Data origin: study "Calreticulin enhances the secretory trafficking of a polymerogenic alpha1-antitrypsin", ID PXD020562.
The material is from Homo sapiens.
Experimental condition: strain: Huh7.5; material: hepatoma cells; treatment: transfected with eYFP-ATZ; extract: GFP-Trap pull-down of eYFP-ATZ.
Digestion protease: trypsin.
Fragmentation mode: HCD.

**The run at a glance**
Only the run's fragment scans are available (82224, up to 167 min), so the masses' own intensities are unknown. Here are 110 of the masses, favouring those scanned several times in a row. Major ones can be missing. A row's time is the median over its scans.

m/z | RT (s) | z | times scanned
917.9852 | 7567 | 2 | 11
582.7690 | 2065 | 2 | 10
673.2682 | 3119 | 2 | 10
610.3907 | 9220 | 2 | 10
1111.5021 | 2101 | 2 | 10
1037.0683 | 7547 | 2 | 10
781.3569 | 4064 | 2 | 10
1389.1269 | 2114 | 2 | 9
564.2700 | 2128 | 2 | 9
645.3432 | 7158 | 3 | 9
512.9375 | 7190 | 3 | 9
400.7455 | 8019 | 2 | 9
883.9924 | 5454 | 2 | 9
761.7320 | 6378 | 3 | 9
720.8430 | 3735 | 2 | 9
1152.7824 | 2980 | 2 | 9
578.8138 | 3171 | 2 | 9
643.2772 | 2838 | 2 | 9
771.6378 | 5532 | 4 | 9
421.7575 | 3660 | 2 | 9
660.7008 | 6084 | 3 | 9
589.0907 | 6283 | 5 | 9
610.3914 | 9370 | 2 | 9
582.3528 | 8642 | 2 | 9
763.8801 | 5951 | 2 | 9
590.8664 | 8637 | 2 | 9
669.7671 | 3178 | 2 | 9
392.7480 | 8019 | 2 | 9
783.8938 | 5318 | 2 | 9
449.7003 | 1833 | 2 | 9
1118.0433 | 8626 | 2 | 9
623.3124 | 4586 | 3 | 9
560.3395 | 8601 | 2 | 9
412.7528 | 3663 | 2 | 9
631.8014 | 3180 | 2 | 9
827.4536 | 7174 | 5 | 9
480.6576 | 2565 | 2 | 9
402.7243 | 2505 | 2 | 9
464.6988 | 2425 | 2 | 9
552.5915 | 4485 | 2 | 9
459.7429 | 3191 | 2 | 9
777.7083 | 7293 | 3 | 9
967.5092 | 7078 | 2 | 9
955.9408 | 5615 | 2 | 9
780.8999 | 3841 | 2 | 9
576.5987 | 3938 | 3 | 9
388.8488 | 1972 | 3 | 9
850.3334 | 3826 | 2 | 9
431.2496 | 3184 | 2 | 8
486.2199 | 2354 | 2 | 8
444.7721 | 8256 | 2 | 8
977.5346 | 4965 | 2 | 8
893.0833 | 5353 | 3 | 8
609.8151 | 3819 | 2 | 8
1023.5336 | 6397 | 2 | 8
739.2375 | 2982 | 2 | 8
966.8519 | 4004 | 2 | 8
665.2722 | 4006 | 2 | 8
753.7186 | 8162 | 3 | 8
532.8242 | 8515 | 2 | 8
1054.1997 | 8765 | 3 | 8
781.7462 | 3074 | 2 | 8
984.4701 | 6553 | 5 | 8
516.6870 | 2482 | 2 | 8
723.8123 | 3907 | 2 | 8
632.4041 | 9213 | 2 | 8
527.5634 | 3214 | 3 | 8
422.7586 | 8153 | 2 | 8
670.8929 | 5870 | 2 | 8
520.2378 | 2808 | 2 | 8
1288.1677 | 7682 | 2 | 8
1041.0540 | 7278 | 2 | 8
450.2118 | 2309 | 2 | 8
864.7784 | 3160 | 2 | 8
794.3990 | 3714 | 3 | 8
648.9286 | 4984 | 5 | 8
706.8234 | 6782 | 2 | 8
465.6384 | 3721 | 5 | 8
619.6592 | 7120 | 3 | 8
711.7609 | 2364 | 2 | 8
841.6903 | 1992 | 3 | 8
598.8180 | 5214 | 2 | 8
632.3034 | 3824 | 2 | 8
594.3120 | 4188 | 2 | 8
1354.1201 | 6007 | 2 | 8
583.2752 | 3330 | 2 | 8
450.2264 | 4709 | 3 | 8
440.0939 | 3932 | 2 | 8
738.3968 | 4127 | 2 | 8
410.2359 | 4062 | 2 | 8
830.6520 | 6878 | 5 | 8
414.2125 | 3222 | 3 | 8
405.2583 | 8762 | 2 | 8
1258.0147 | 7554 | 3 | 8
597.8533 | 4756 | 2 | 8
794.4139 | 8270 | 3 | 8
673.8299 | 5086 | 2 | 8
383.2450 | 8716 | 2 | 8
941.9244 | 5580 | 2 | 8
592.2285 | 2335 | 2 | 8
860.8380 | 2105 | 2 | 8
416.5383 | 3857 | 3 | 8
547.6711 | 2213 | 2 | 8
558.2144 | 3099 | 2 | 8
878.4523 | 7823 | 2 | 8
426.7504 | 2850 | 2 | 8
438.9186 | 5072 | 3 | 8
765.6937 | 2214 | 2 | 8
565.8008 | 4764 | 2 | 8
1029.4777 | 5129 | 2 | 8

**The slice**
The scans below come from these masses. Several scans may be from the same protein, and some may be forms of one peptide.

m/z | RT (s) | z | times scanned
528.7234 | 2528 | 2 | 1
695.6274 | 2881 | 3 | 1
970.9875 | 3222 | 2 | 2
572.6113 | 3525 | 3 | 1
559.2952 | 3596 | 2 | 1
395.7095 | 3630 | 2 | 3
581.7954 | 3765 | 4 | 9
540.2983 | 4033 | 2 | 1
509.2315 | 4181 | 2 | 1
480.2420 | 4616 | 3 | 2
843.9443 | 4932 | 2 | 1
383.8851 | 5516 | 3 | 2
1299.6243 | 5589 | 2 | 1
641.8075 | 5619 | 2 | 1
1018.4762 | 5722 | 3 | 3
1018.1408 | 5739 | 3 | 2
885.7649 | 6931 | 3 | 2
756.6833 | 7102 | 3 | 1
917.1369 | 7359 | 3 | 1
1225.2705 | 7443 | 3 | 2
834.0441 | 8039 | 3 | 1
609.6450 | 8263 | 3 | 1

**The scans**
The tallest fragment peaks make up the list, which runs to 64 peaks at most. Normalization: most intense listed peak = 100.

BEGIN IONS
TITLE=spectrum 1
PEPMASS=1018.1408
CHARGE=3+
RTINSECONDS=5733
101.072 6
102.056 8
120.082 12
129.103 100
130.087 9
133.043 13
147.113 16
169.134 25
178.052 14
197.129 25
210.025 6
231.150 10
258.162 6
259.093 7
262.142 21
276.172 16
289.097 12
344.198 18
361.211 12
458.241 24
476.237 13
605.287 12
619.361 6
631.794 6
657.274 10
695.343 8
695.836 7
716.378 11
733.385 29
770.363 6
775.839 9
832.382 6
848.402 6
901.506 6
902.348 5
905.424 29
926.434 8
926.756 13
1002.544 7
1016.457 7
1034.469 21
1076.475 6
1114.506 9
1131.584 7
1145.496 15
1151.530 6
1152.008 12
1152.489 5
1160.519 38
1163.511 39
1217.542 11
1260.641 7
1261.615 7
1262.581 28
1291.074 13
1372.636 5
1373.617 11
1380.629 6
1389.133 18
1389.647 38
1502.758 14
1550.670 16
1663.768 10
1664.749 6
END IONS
Best match: KFPVFNPATEEELC(+57.02)QVEEGDKEDVDK - 99%
From: Aldehyde dehydrogenase 1A1 (ALDH1A1, P00352)
Matched peaks: 147.113 is y1, 262.142 is y2, 361.211 is y3, 476.237 is y4, 605.287 is y5, 733.385 is y6, 848.402 is y7, 905.424 is y8, 1034.469 is y9, 1163.511 is y10, 1262.581 is y11, 631.794 is y11++, 1550.670 is y13, 775.839 is y13++, 1663.768 is y14, 832.382 is y14++, 1076.475 is y18++, 1217.542 is y21++, 1291.074 is y22++, 1389.133 is y24++, 276.172 is b2, 619.361 is b5, 901.506 is b8, 1002.544 is b9, 1131.584 is b10, 1260.641 is b11, 695.343 is b12++, 1502.758 is b13, 1160.519 is b20++, 129.103 is y1-H2O, 130.087 is y1-NH3, 1016.457 is y9-H2O, 1145.496 is y10-H2O, 1373.617 is y12-NH3, 1380.629 is y24-NH3++, 258.162 is b2-H2O, 716.378 is b6-NH3, 1372.636 is b12-NH3, 1151.530 is b20-H2O++, 1152.008 is b20-NH3++, 169.134 is int(PV-CO), 197.129 is int(PV), 259.093 is int(EE), 289.097 is int(C(+57.02)Q), 344.198 is int(FPV), 458.241 is int(PVFN), 657.274 is int(PATEEE), 101.072 is imm. Q, 102.056 is imm. E, 120.082 is imm. F, 133.043 is imm. C(cam), 1389.647 is y24++ 13C

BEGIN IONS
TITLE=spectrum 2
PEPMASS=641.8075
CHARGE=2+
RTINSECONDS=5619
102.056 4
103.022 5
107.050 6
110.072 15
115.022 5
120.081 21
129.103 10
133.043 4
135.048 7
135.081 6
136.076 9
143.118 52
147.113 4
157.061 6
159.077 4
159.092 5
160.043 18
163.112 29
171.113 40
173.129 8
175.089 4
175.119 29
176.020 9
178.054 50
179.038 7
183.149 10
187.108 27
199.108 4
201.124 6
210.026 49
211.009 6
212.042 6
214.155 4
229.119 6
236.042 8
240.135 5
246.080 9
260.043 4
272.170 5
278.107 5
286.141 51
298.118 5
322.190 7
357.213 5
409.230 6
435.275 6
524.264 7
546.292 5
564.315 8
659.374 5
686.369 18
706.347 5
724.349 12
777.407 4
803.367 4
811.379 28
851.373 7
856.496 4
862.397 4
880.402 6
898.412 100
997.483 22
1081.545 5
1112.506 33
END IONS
Best match: GLDVSSC(+57.02)EIFR - 99%
From: Coronin-2A (CORO2A, Q92828)
Matched peaks: 175.119 is y1, 322.190 is y2, 435.275 is y3, 564.315 is y4, 724.349 is y5, 811.379 is y6, 898.412 is y7, 997.483 is y8, 1112.506 is y9, 171.113 is b2, 286.141 is b3, 880.402 is y7-H2O, 143.118 is a2, 187.108 is int(VS), 201.124 is int(LD-CO), 229.119 is int(LD), 102.056 is imm. E, 120.081 is imm. F, 133.043 is imm. C(cam)

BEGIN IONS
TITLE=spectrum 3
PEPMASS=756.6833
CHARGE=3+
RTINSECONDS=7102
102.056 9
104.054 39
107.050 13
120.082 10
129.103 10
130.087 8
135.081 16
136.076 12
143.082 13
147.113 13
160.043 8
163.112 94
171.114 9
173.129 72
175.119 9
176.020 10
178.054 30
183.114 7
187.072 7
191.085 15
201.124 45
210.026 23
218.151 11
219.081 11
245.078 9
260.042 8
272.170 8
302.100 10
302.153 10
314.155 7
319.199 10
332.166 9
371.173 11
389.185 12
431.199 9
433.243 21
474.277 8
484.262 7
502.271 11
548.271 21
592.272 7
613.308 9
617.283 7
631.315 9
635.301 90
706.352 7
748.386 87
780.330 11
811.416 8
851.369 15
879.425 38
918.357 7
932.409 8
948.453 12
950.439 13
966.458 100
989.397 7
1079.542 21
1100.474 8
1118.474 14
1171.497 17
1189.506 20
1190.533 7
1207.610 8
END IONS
Best match: SIMGLEGEDEGAISMLSDNTAK - 99%
From: Sec1 family domain-containing protein 1 (SCFD1, Q8WVM8)
Matched peaks: 147.113 is y1, 218.151 is y2, 319.199 is y3, 433.243 is y4, 548.271 is y5, 635.301 is y6, 748.386 is y7, 879.425 is y8, 966.458 is y9, 1079.542 is y10, 1207.610 is y12, 201.124 is b2, 332.166 is b3, 389.185 is b4, 502.271 is b5, 631.315 is b6, 932.409 is b9, 1118.474 is b11, 1189.506 is b12, 129.103 is y1-H2O, 130.087 is y1-NH3, 948.453 is y9-H2O, 183.114 is b2-H2O, 314.155 is b3-H2O, 371.173 is b4-H2O, 484.262 is b5-H2O, 613.308 is b6-H2O, 1171.497 is b12-H2O, 173.129 is a2, 474.277 is a5, 171.114 is int(GL), 187.072 is int(EG), 191.085 is int(SM-CO), 219.081 is int(SM), 245.078 is int(ED), 302.100 is int(GED), 302.153 is int(IMG), 431.199 is int(MGLE), 102.056 is imm. E, 104.054 is imm. M

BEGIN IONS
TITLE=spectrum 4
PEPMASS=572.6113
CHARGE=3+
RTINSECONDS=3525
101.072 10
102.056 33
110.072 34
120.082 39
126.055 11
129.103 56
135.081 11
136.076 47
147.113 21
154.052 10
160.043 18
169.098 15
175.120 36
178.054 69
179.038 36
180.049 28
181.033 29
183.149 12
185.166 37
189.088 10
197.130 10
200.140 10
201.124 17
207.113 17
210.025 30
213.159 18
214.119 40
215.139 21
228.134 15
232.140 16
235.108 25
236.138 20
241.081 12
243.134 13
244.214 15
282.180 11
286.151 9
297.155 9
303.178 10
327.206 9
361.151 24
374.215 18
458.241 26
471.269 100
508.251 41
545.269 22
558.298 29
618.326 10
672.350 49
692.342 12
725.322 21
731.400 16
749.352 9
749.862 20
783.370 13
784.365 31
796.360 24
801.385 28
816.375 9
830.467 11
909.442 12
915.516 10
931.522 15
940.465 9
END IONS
Best match: VNLEESSGVENSPAGAR - 99%
From: Sec1 family domain-containing protein 1 (SCFD1, Q8WVM8)
Matched peaks: 175.120 is y1, 303.178 is y3, 374.215 is y4, 471.269 is y5, 236.138 is y5++, 558.298 is y6, 672.350 is y7, 801.385 is y8, 214.119 is b2, 327.206 is b3, 816.375 is b8, 286.151 is y3-NH3, 783.370 is y8-H2O, 784.365 is y8-NH3, 297.155 is int(PAGA), 102.056 is imm. E

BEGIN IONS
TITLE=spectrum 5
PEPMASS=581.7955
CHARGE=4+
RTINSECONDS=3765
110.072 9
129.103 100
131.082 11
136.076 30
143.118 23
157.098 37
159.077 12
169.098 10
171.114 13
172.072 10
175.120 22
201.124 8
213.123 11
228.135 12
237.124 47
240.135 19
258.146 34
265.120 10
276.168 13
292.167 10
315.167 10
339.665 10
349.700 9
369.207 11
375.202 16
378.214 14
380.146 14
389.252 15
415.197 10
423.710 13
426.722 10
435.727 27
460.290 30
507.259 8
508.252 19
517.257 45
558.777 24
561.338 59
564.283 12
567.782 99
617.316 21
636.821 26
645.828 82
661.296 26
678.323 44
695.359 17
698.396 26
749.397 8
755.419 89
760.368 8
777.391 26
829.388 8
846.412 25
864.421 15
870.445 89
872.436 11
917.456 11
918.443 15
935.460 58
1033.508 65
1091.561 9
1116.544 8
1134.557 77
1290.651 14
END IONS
Best match: no confident match

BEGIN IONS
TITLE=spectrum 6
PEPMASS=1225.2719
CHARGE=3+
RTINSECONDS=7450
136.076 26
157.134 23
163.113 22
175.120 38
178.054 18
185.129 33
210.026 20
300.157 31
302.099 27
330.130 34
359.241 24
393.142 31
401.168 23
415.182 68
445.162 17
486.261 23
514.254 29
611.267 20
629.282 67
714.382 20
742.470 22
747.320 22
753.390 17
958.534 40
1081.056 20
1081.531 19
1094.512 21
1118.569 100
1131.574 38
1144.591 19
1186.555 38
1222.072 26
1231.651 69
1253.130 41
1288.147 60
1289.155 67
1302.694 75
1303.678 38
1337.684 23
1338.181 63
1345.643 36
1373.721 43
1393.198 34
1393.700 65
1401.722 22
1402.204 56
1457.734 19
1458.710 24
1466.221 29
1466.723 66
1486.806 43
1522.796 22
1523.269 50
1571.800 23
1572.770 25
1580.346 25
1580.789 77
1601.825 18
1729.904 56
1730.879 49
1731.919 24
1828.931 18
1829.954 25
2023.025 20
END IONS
Best match: unknown

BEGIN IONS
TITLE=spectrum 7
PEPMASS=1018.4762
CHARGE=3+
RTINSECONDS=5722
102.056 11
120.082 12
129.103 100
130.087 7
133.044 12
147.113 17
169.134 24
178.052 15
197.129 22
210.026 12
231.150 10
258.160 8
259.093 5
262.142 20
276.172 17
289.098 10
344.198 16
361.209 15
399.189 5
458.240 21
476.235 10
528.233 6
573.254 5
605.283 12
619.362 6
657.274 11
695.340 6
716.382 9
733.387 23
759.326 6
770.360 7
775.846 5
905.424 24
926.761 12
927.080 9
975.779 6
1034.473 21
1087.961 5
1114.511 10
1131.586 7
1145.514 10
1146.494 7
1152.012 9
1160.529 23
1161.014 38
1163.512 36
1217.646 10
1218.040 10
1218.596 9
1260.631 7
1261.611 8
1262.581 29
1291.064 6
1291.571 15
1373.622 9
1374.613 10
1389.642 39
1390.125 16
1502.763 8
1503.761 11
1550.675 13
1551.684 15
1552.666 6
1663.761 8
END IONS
Best match: KFPVFNPATEEELC(+57.02)QVEEGDKEDVDK at M+1 - 90%
From: Aldehyde dehydrogenase 1A1 (ALDH1A1, P00352)
Matched peaks: 147.113 is y1, 262.142 is y2, 361.209 is y3, 476.235 is y4, 605.283 is y5, 733.387 is y6, 905.424 is y8, 1034.473 is y9, 1163.512 is y10, 1262.581 is y11, 1550.675 is y13, 775.846 is y13++, 1663.761 is y14, 1291.064 is y22++, 276.172 is b2, 619.362 is b5, 1131.586 is b10, 1260.631 is b11, 695.340 is b12++, 1502.763 is b13, 1160.529 is b20++, 129.103 is y1-H2O, 130.087 is y1-NH3, 1145.514 is y10-H2O, 1146.494 is y10-NH3, 573.254 is y10-H2O++, 1373.622 is y12-NH3, 258.160 is b2-H2O, 716.382 is b6-NH3, 1152.012 is b20-NH3++, 169.134 is int(PV-CO), 197.129 is int(PV), 259.093 is int(EE), 289.098 is int(C(+57.02)Q), 344.198 is int(FPV), 399.189 is int(PATE), 458.240 is int(PVFN), 528.233 is int(PATEE), 657.274 is int(PATEEE), 102.056 is imm. E, 120.082 is imm. F, 133.044 is imm. C(cam), 1291.571 is y22++ 13C, 1503.761 is b13 13C, 1551.684 is y13 13C

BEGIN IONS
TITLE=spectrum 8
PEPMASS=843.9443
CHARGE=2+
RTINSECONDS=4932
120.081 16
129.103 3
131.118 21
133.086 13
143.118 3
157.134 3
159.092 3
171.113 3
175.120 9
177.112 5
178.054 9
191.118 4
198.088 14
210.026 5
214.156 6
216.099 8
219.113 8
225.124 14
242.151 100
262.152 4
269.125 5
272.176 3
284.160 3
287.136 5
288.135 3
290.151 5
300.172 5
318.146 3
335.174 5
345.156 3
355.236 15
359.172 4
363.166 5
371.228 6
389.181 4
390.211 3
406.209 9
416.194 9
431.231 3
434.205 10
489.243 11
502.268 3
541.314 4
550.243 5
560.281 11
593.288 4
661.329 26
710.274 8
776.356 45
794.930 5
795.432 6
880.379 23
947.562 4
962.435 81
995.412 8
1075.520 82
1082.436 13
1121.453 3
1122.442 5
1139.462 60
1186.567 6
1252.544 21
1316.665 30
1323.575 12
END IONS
Best match: TIRLQLWDTAGQER - 90%
From: a variant or close relative of Ras-related protein Rab-6A (RAB6A, P20340)
Matched peaks: 175.120 is y1, 489.243 is y4, 560.281 is y5, 661.329 is y6, 776.356 is y7, 962.435 is y8, 1075.520 is y9, 1316.665 is y11, 287.136 is y2-NH3, 593.288 is y10-H2O++, 355.236 is int(LQL), 541.314 is int(LQLW), 159.092 is imm. W

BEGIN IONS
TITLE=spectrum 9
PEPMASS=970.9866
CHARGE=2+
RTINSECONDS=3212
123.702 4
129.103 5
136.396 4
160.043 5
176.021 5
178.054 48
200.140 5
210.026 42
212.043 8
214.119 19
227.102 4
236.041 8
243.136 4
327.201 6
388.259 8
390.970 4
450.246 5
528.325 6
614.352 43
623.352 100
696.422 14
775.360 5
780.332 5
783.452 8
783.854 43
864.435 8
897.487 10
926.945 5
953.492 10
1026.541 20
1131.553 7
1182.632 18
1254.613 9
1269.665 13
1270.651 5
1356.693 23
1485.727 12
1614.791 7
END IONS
Relative to scan 4, the neutral mass is about 225.15 Da heavier. The peaks in common include scan 4's b2 and b3. Shifted by that mass: scan 4's y3 to 528.325 (y5 here), y5 to 696.422 (y7 here), y6 to 783.452 (y8 here), y7 to 897.487 (y9 here), y8 to 1026.541 (y10 here).
Best match: VNLEESSGVENSPAGARPK - 99%
From: Sec1 family domain-containing protein 1 (SCFD1, Q8WVM8)
Matched peaks: 528.325 is y5, 696.422 is y7, 783.452 is y8, 897.487 is y9, 1026.541 is y10, 1182.632 is y12, 1269.665 is y13, 1356.693 is y14, 1485.727 is y15, 1614.791 is y16, 864.435 is y17++, 214.119 is b2, 327.201 is b3, 129.103 is y1-H2O

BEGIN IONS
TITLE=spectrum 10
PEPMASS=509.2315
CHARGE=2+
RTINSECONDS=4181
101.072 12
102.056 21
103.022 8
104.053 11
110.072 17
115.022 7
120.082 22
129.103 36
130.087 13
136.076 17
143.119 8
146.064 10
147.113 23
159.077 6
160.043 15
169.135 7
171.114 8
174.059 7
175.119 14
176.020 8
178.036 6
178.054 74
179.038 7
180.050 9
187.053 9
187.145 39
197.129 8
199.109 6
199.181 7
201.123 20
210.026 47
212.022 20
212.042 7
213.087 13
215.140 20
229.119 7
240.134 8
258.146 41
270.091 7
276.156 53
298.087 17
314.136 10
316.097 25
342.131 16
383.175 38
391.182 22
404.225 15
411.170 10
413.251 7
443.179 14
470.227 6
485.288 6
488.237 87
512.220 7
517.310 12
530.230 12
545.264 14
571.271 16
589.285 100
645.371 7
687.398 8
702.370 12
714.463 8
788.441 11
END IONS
Best match: C(+39.99)ATITPDEK - 70%
From: Isocitrate dehydrogenase [NADP] cytoplasmic (IDH1, O75874), if the peptide is right
Matched peaks: 147.113 is y1, 276.156 is y2, 391.182 is y3, 488.237 is y4, 589.285 is y5, 702.370 is y6, 316.097 is b3, 530.230 is b5, 129.103 is y1-H2O, 130.087 is y1-NH3, 258.146 is y2-H2O, 470.227 is y4-H2O, 571.271 is y5-H2O, 298.087 is b3-H2O, 411.170 is b4-H2O, 512.220 is b5-H2O, 187.053 is a2, 314.136 is int(TPD), 342.131 is int(PDE), 443.179 is int(TPDE), 102.056 is imm. E

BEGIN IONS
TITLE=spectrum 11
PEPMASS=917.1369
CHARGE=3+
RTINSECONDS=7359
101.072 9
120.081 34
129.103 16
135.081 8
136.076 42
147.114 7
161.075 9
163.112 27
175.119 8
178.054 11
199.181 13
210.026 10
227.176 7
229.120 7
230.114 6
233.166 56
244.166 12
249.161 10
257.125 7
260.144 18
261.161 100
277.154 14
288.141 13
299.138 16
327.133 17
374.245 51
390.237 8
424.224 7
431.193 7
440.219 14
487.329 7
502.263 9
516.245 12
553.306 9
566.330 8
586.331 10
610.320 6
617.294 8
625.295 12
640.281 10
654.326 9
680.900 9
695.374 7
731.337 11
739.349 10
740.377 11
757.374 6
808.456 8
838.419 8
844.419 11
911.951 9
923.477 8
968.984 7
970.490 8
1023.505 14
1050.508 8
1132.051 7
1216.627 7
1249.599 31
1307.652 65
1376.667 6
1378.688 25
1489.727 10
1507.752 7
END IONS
Best match: LFLIYYISTQQ(+0.98)APSEADLEQYKK - 70%; LFLIYYISTQ(+0.98)QAPSEADLEQYKK - 25%
From: Sec1 family domain-containing protein 1 (SCFD1, Q8WVM8)
Matched peaks, assuming the first: 147.114 is y1, 566.330 is y4, 695.374 is y5, 808.456 is y6, 923.477 is y7, 1307.652 is y11, 654.326 is y11++, 1378.688 is y12, 1507.752 is y13, 968.984 is y17++, 1050.508 is y18++, 1132.051 is y19++, 261.161 is b2, 374.245 is b3, 487.329 is b4, 129.103 is y1-H2O, 1489.727 is y13-H2O, 233.166 is a2, 199.181 is int(LI-CO), 227.176 is int(LI), 229.120 is int(DL), 230.114 is int(TQ), 249.161 is int(IY-CO), 277.154 is int(IY), 299.138 is int(YY-CO), 327.133 is int(YY), 390.237 is int(LIY), 440.219 is int(IYY), 553.306 is int(LIYY), 101.072 is imm. Q, 120.081 is imm. F, 136.076 is imm. Y

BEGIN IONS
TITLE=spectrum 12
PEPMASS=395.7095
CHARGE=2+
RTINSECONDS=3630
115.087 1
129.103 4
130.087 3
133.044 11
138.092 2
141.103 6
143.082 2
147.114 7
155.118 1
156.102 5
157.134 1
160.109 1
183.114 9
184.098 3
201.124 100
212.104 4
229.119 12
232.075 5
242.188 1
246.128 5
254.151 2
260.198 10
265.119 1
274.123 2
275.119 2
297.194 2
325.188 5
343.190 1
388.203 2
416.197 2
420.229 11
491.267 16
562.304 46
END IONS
Best match: DLAAC(+57.02)IK - 99%
From: Isocitrate dehydrogenase [NADP] cytoplasmic (IDH1, O75874)
Matched peaks: 147.114 is y1, 260.198 is y2, 420.229 is y3, 491.267 is y4, 562.304 is y5, 229.119 is b2, 129.103 is y1-H2O, 130.087 is y1-NH3, 242.188 is y2-H2O, 201.124 is a2, 115.087 is int(AA-CO), 143.082 is int(AA), 232.075 is int(AC(+57.02)), 246.128 is int(C(+57.02)I-CO), 274.123 is int(C(+57.02)I), 416.197 is int(LAAC(+57.02)), 133.044 is imm. C(cam)

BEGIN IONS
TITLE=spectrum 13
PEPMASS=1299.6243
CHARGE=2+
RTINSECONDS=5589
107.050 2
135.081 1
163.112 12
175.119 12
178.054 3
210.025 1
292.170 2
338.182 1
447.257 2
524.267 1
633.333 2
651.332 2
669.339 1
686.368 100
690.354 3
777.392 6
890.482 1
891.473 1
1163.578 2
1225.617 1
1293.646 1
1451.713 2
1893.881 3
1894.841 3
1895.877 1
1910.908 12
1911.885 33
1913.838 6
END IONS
Best match: GLRDMLNSSAMDIMYYTSPLYR at M+1 - 45%
From: Phospholipase DDHD1 (DDHD1, Q8NEL9), if the peptide is right
Matched peaks: 175.119 is y1, 338.182 is y2, 1911.885 is y16, 686.368 is b6, 1893.881 is y16-H2O, 1894.841 is y16-NH3, 669.339 is b6-NH3

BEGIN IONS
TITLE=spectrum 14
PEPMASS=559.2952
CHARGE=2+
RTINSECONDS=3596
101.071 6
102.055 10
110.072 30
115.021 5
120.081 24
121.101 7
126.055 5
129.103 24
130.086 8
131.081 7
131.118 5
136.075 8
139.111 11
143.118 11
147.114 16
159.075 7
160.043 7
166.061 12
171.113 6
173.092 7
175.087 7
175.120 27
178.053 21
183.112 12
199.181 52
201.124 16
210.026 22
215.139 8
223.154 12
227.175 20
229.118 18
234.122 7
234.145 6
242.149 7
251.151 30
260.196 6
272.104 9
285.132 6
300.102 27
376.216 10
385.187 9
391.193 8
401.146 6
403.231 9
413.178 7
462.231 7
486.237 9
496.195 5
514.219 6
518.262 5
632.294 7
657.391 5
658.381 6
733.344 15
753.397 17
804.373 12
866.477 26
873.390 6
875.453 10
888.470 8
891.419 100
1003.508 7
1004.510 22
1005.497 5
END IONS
Best match: ILSATNDLDR - 99%
From: Mediator of RNA polymerase II transcription subunit 16 (MED16, Q9Y2X0)
Matched peaks: 175.120 is y1, 403.231 is y3, 518.262 is y4, 632.294 is y5, 733.344 is y6, 804.373 is y7, 891.419 is y8, 1004.510 is y9, 227.175 is b2, 873.390 is y8-H2O, 199.181 is a2

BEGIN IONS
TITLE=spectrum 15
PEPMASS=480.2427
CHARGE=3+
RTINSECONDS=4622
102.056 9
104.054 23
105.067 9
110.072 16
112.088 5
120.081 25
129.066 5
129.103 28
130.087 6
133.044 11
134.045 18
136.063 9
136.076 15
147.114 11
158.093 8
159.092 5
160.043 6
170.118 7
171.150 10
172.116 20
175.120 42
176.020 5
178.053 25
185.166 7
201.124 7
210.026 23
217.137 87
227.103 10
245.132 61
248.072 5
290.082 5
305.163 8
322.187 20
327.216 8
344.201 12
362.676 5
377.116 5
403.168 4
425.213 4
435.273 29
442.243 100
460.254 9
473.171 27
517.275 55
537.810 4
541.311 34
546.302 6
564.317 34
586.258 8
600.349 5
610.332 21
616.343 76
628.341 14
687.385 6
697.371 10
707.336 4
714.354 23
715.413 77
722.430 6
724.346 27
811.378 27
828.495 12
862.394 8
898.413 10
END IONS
Against scan 2, this peptide measures about 156.11 Da heavier. Recurring here: that scan's y1, y2, y3, y4, y5, y6 and y7. Shifted by that mass: that scan's b2 to 327.216 (b3 here), b3 to 442.243 (b4 here).
Best match: RGLDVSSC(+57.02)EIFR - 99%
From: Coronin-2A (CORO2A, Q92828)
Matched peaks: 175.120 is y1, 322.187 is y2, 435.273 is y3, 564.317 is y4, 724.346 is y5, 362.676 is y5++, 811.378 is y6, 898.413 is y7, 327.216 is b3, 442.243 is b4, 541.311 is b5, 628.341 is b6, 158.093 is y1-NH3, 305.163 is y2-NH3, 546.302 is y4-H2O, 425.213 is b4-NH3, 610.332 is b6-H2O, 697.371 is b7-H2O, 600.349 is a6, 377.116 is int(SC(+57.02)E), 403.168 is int(C(+57.02)EI), 102.056 is imm. E, 112.088 is imm. R-NH3, 120.081 is imm. F, 133.044 is imm. C(cam)

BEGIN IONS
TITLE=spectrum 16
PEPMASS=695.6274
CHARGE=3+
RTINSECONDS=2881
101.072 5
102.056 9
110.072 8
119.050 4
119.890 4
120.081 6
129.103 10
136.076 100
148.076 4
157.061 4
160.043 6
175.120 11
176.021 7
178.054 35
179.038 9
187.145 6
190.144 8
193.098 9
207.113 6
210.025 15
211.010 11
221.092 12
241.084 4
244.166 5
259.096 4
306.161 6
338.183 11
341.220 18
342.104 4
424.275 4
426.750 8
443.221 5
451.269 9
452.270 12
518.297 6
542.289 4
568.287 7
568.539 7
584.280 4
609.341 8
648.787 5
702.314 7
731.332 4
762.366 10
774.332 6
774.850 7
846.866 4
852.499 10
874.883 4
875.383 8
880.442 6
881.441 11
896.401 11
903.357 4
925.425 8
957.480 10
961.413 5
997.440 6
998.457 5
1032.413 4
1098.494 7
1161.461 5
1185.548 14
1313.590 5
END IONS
Best match: YGDGGSSFQ(+0.98)STTGHC(+57.02)VHMR - 55%; YGDGGSSFQSTTGHC(+57.02)VHMR at M+1 - 25%
From: Heterogeneous nuclear ribonucleoprotein H2 (HNRNPH2, P55795), if the peptide is right
Matched peaks, assuming the first: 175.120 is y1, 306.161 is y2, 443.221 is y3, 542.289 is y4, 702.314 is y5, 896.401 is y7, 997.440 is y8, 1098.494 is y9, 1185.548 is y10, 731.332 is y12++, 774.850 is y13++, 846.866 is y15++, 875.383 is y16++, 961.413 is y18++, 221.092 is b2, 648.787 is y11-H2O++, 193.098 is a2, 110.072 is imm. H, 120.081 is imm. F, 136.076 is imm. Y

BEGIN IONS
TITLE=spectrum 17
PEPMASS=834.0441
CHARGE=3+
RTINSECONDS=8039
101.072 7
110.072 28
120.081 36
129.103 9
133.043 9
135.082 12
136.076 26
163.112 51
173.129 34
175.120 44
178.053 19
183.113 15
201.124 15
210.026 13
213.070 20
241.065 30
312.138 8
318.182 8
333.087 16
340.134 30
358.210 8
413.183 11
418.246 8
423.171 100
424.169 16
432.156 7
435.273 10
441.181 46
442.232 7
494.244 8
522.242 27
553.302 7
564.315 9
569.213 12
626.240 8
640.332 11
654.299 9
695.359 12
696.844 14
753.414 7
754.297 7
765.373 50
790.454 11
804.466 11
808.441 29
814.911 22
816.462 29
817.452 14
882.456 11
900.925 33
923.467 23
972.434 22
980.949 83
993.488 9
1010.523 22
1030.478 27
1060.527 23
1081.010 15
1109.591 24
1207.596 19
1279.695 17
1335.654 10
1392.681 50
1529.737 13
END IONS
Best match: none found

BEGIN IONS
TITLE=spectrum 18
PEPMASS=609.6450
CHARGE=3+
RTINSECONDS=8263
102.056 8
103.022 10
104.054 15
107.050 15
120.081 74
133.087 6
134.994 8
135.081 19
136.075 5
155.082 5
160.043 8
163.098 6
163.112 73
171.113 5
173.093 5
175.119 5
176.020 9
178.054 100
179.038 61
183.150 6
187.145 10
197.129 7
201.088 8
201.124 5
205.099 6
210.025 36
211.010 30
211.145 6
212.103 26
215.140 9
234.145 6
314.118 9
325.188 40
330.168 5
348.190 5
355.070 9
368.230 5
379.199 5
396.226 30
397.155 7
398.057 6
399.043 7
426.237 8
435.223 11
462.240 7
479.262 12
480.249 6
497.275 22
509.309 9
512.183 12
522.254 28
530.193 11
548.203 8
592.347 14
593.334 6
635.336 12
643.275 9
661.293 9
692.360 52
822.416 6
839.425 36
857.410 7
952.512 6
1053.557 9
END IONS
Best match: EAMTDIITLFGLSSNSK - 99%
From: Carnitine O-palmitoyltransferase 1, liver isoform (CPT1A, P50416)
Matched peaks: 234.145 is y2, 348.190 is y3, 435.223 is y4, 522.254 is y5, 635.336 is y6, 692.360 is y7, 839.425 is y8, 952.512 is y9, 1053.557 is y10, 201.088 is b2, 548.203 is b5, 661.293 is b6, 822.416 is y8-NH3, 314.118 is b3-H2O, 530.193 is b5-H2O, 643.275 is b6-H2O, 857.410 is b8-H2O, 102.056 is a1, 173.093 is a2, 330.168 is int(TDI), 104.054 is imm. M, 120.081 is imm. F

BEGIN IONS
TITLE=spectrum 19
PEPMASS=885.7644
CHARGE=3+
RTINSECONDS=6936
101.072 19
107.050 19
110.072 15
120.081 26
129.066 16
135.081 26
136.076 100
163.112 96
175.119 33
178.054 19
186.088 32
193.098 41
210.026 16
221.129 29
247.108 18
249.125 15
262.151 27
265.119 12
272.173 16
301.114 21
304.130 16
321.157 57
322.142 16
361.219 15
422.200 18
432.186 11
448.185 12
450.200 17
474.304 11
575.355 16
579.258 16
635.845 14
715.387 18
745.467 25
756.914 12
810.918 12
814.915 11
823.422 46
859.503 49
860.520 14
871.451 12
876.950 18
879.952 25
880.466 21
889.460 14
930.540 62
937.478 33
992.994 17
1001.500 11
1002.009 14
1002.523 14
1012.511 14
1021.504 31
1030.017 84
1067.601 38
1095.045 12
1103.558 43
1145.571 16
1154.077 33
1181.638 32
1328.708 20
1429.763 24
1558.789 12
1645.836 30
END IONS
Best match: GAGYTFGQDISETFNHANGLTLVSR - 99%
From: Serine/threonine-protein phosphatase 2A catalytic subunit alpha isoform (PPP2CA, P67775) (or a close relative)
Matched peaks: 175.119 is y1, 262.151 is y2, 361.219 is y3, 474.304 is y4, 575.355 is y5, 745.467 is y7, 859.503 is y8, 930.540 is y9, 1067.601 is y10, 1181.638 is y11, 1328.708 is y12, 1429.763 is y13, 715.387 is y13++, 1558.789 is y14, 1645.836 is y15, 823.422 is y15++, 937.478 is y17++, 1001.500 is y18++, 1030.017 is y19++, 1103.558 is y20++, 1154.077 is y21++, 129.066 is b2, 186.088 is b3, 450.200 is b5, 814.915 is y15-NH3++, 871.451 is y16-NH3++, 992.994 is y18-NH3++, 1021.504 is y19-NH3++, 1095.045 is y20-NH3++, 1145.571 is y21-NH3++, 432.186 is b5-H2O, 579.258 is b6-H2O, 101.072 is a2, 221.129 is int(TF-CO), 247.108 is int(YT-H2O), 249.125 is int(TF), 265.119 is int(YT), 301.114 is int(GQD), 304.130 is int(GYT-H2O), 322.142 is int(GYT), 448.185 is int(FGQD), 110.072 is imm. H, 120.081 is imm. F, 136.076 is imm. Y, 1002.009 is y18++ 13C

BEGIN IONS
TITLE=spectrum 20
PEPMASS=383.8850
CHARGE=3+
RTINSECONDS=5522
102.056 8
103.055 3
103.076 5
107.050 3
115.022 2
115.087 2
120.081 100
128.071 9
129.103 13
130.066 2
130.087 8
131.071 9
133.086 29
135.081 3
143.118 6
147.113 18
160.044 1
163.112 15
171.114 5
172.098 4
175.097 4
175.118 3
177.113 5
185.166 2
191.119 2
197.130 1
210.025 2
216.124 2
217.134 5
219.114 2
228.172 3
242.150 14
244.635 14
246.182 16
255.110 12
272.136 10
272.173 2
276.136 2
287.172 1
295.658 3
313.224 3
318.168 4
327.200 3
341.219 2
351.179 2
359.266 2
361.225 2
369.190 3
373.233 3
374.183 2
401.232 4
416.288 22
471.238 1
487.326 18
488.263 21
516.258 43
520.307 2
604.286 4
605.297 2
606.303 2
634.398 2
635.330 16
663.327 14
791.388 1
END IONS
Best match: DRPFFAGLVK - 99%
From: Isoform 3 of Nucleoside diphosphate kinase B (NME2, P22392-2) (or a close relative)
Matched peaks: 147.113 is y1, 246.182 is y2, 359.266 is y3, 416.288 is y4, 487.326 is y5, 634.398 is y6, 272.136 is b2, 369.190 is b3, 516.258 is b4, 663.327 is b5, 791.388 is b7, 129.103 is y1-H2O, 130.087 is y1-NH3, 228.172 is y2-H2O, 255.110 is b2-NH3, 351.179 is b3-H2O, 488.263 is a4, 635.330 is a5, 143.118 is int(GL-CO), 171.114 is int(GL), 191.119 is int(FA-CO), 219.114 is int(FA), 242.150 is int(AGL), 276.136 is int(FAG), 341.219 is int(AGLV), 401.232 is int(RPF), 120.081 is imm. F

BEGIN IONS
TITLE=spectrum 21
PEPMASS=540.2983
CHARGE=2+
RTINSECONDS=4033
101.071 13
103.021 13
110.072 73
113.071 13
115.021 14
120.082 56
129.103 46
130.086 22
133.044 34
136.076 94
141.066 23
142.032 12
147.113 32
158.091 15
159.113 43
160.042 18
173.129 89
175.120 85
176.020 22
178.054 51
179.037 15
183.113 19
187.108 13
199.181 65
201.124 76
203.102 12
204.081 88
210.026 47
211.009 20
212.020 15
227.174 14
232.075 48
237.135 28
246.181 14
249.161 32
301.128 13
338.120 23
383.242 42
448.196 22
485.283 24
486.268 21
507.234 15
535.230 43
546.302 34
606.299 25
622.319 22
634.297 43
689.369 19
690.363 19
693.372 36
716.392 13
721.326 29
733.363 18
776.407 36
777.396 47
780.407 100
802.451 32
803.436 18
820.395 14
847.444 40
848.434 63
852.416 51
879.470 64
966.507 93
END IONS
Best match: ISVSFYHVK - 99%
From: Eukaryotic translation initiation factor 3 subunit B (EIF3B, P55884)
Matched peaks: 147.113 is y1, 246.181 is y2, 383.242 is y3, 546.302 is y4, 693.372 is y5, 780.407 is y6, 879.470 is y7, 966.507 is y8, 201.124 is b2, 129.103 is y1-H2O, 130.086 is y1-NH3, 183.113 is b2-H2O, 173.129 is a2, 448.196 is int(FYH), 535.230 is int(SFYH), 110.072 is imm. H, 120.082 is imm. F, 136.076 is imm. Y

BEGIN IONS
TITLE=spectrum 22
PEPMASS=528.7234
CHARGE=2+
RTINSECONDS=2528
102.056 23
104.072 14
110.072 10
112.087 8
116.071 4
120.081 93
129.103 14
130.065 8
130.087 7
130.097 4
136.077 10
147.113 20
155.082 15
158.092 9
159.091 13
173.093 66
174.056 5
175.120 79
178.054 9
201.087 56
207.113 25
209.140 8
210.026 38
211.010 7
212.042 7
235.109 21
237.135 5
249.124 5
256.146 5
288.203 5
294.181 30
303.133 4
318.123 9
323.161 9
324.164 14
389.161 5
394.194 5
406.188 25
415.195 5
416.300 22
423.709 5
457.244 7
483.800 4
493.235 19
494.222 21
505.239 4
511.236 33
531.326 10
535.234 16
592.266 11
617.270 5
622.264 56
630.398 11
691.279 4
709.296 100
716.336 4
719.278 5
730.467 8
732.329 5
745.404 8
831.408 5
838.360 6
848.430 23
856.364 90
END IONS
Best match: AEFSSEAC(+57.02)R - 99%
From: Selenoprotein F (SELENOF, O60613)
Matched peaks: 175.120 is y1, 406.188 is y3, 535.234 is y4, 622.264 is y5, 709.296 is y6, 856.364 is y7, 201.087 is b2, 158.092 is y1-NH3, 318.123 is y2-NH3, 389.161 is y3-NH3, 691.279 is y6-H2O, 838.360 is y7-H2O, 173.093 is a2, 207.113 is int(FS-CO), 235.109 is int(FS), 102.056 is imm. E, 112.087 is imm. R-NH3, 120.081 is imm. F

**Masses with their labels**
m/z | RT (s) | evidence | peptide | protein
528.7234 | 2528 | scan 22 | AEFSSEAC(+57.02)R | SELENOF
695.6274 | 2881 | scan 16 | YGDGGSSFQ(+0.98)STTGHC(+57.02)VHMR (uncertain) | HNRNPH2, if the peptide is right
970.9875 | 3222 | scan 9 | VNLEESSGVENSPAGARPK | SCFD1
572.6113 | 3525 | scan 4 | VNLEESSGVENSPAGAR | SCFD1
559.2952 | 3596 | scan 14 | ILSATNDLDR | MED16
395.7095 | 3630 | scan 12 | DLAAC(+57.02)IK | IDH1
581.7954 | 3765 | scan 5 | no label | -
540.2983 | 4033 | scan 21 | ISVSFYHVK | EIF3B
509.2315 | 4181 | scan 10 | C(+39.99)ATITPDEK (uncertain) | IDH1, if the peptide is right
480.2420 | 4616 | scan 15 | RGLDVSSC(+57.02)EIFR | CORO2A
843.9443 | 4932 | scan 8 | TIRLQLWDTAGQER | a variant or close relative of RAB6A
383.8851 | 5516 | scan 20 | DRPFFAGLVK | NME2 (or a close relative)
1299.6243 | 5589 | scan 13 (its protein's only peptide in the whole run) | GLRDMLNSSAMDIMYYTSPLYR at M+1 (only a guess) | DDHD1, if the peptide is right (rests on one peptide)
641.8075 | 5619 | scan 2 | GLDVSSC(+57.02)EIFR | CORO2A
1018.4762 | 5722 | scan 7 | KFPVFNPATEEELC(+57.02)QVEEGDKEDVDK at M+1 | ALDH1A1
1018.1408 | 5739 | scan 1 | KFPVFNPATEEELC(+57.02)QVEEGDKEDVDK | ALDH1A1
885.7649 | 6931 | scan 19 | GAGYTFGQDISETFNHANGLTLVSR | PPP2CA (or a close relative)
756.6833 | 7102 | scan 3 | SIMGLEGEDEGAISMLSDNTAK | SCFD1
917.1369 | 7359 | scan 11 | LFLIYYISTQQ(+0.98)APSEADLEQYKK (site uncertain) | SCFD1
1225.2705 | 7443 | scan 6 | no label | -
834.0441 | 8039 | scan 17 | no label | -
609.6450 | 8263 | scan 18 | EAMTDIITLFGLSSNSK | CPT1A

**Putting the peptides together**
- Scans 2 and 15: 2 peptides of Coronin-2A (CORO2A, Q92828). These scans cover residues 328-339 of its 525 residues.
- Scans 3, 4, 9 and 11: 4 peptides of Sec1 family domain-containing protein 1 (SCFD1, Q8WVM8). These scans cover residues 292-310, 360-381 and 456-478 of its 642 residues.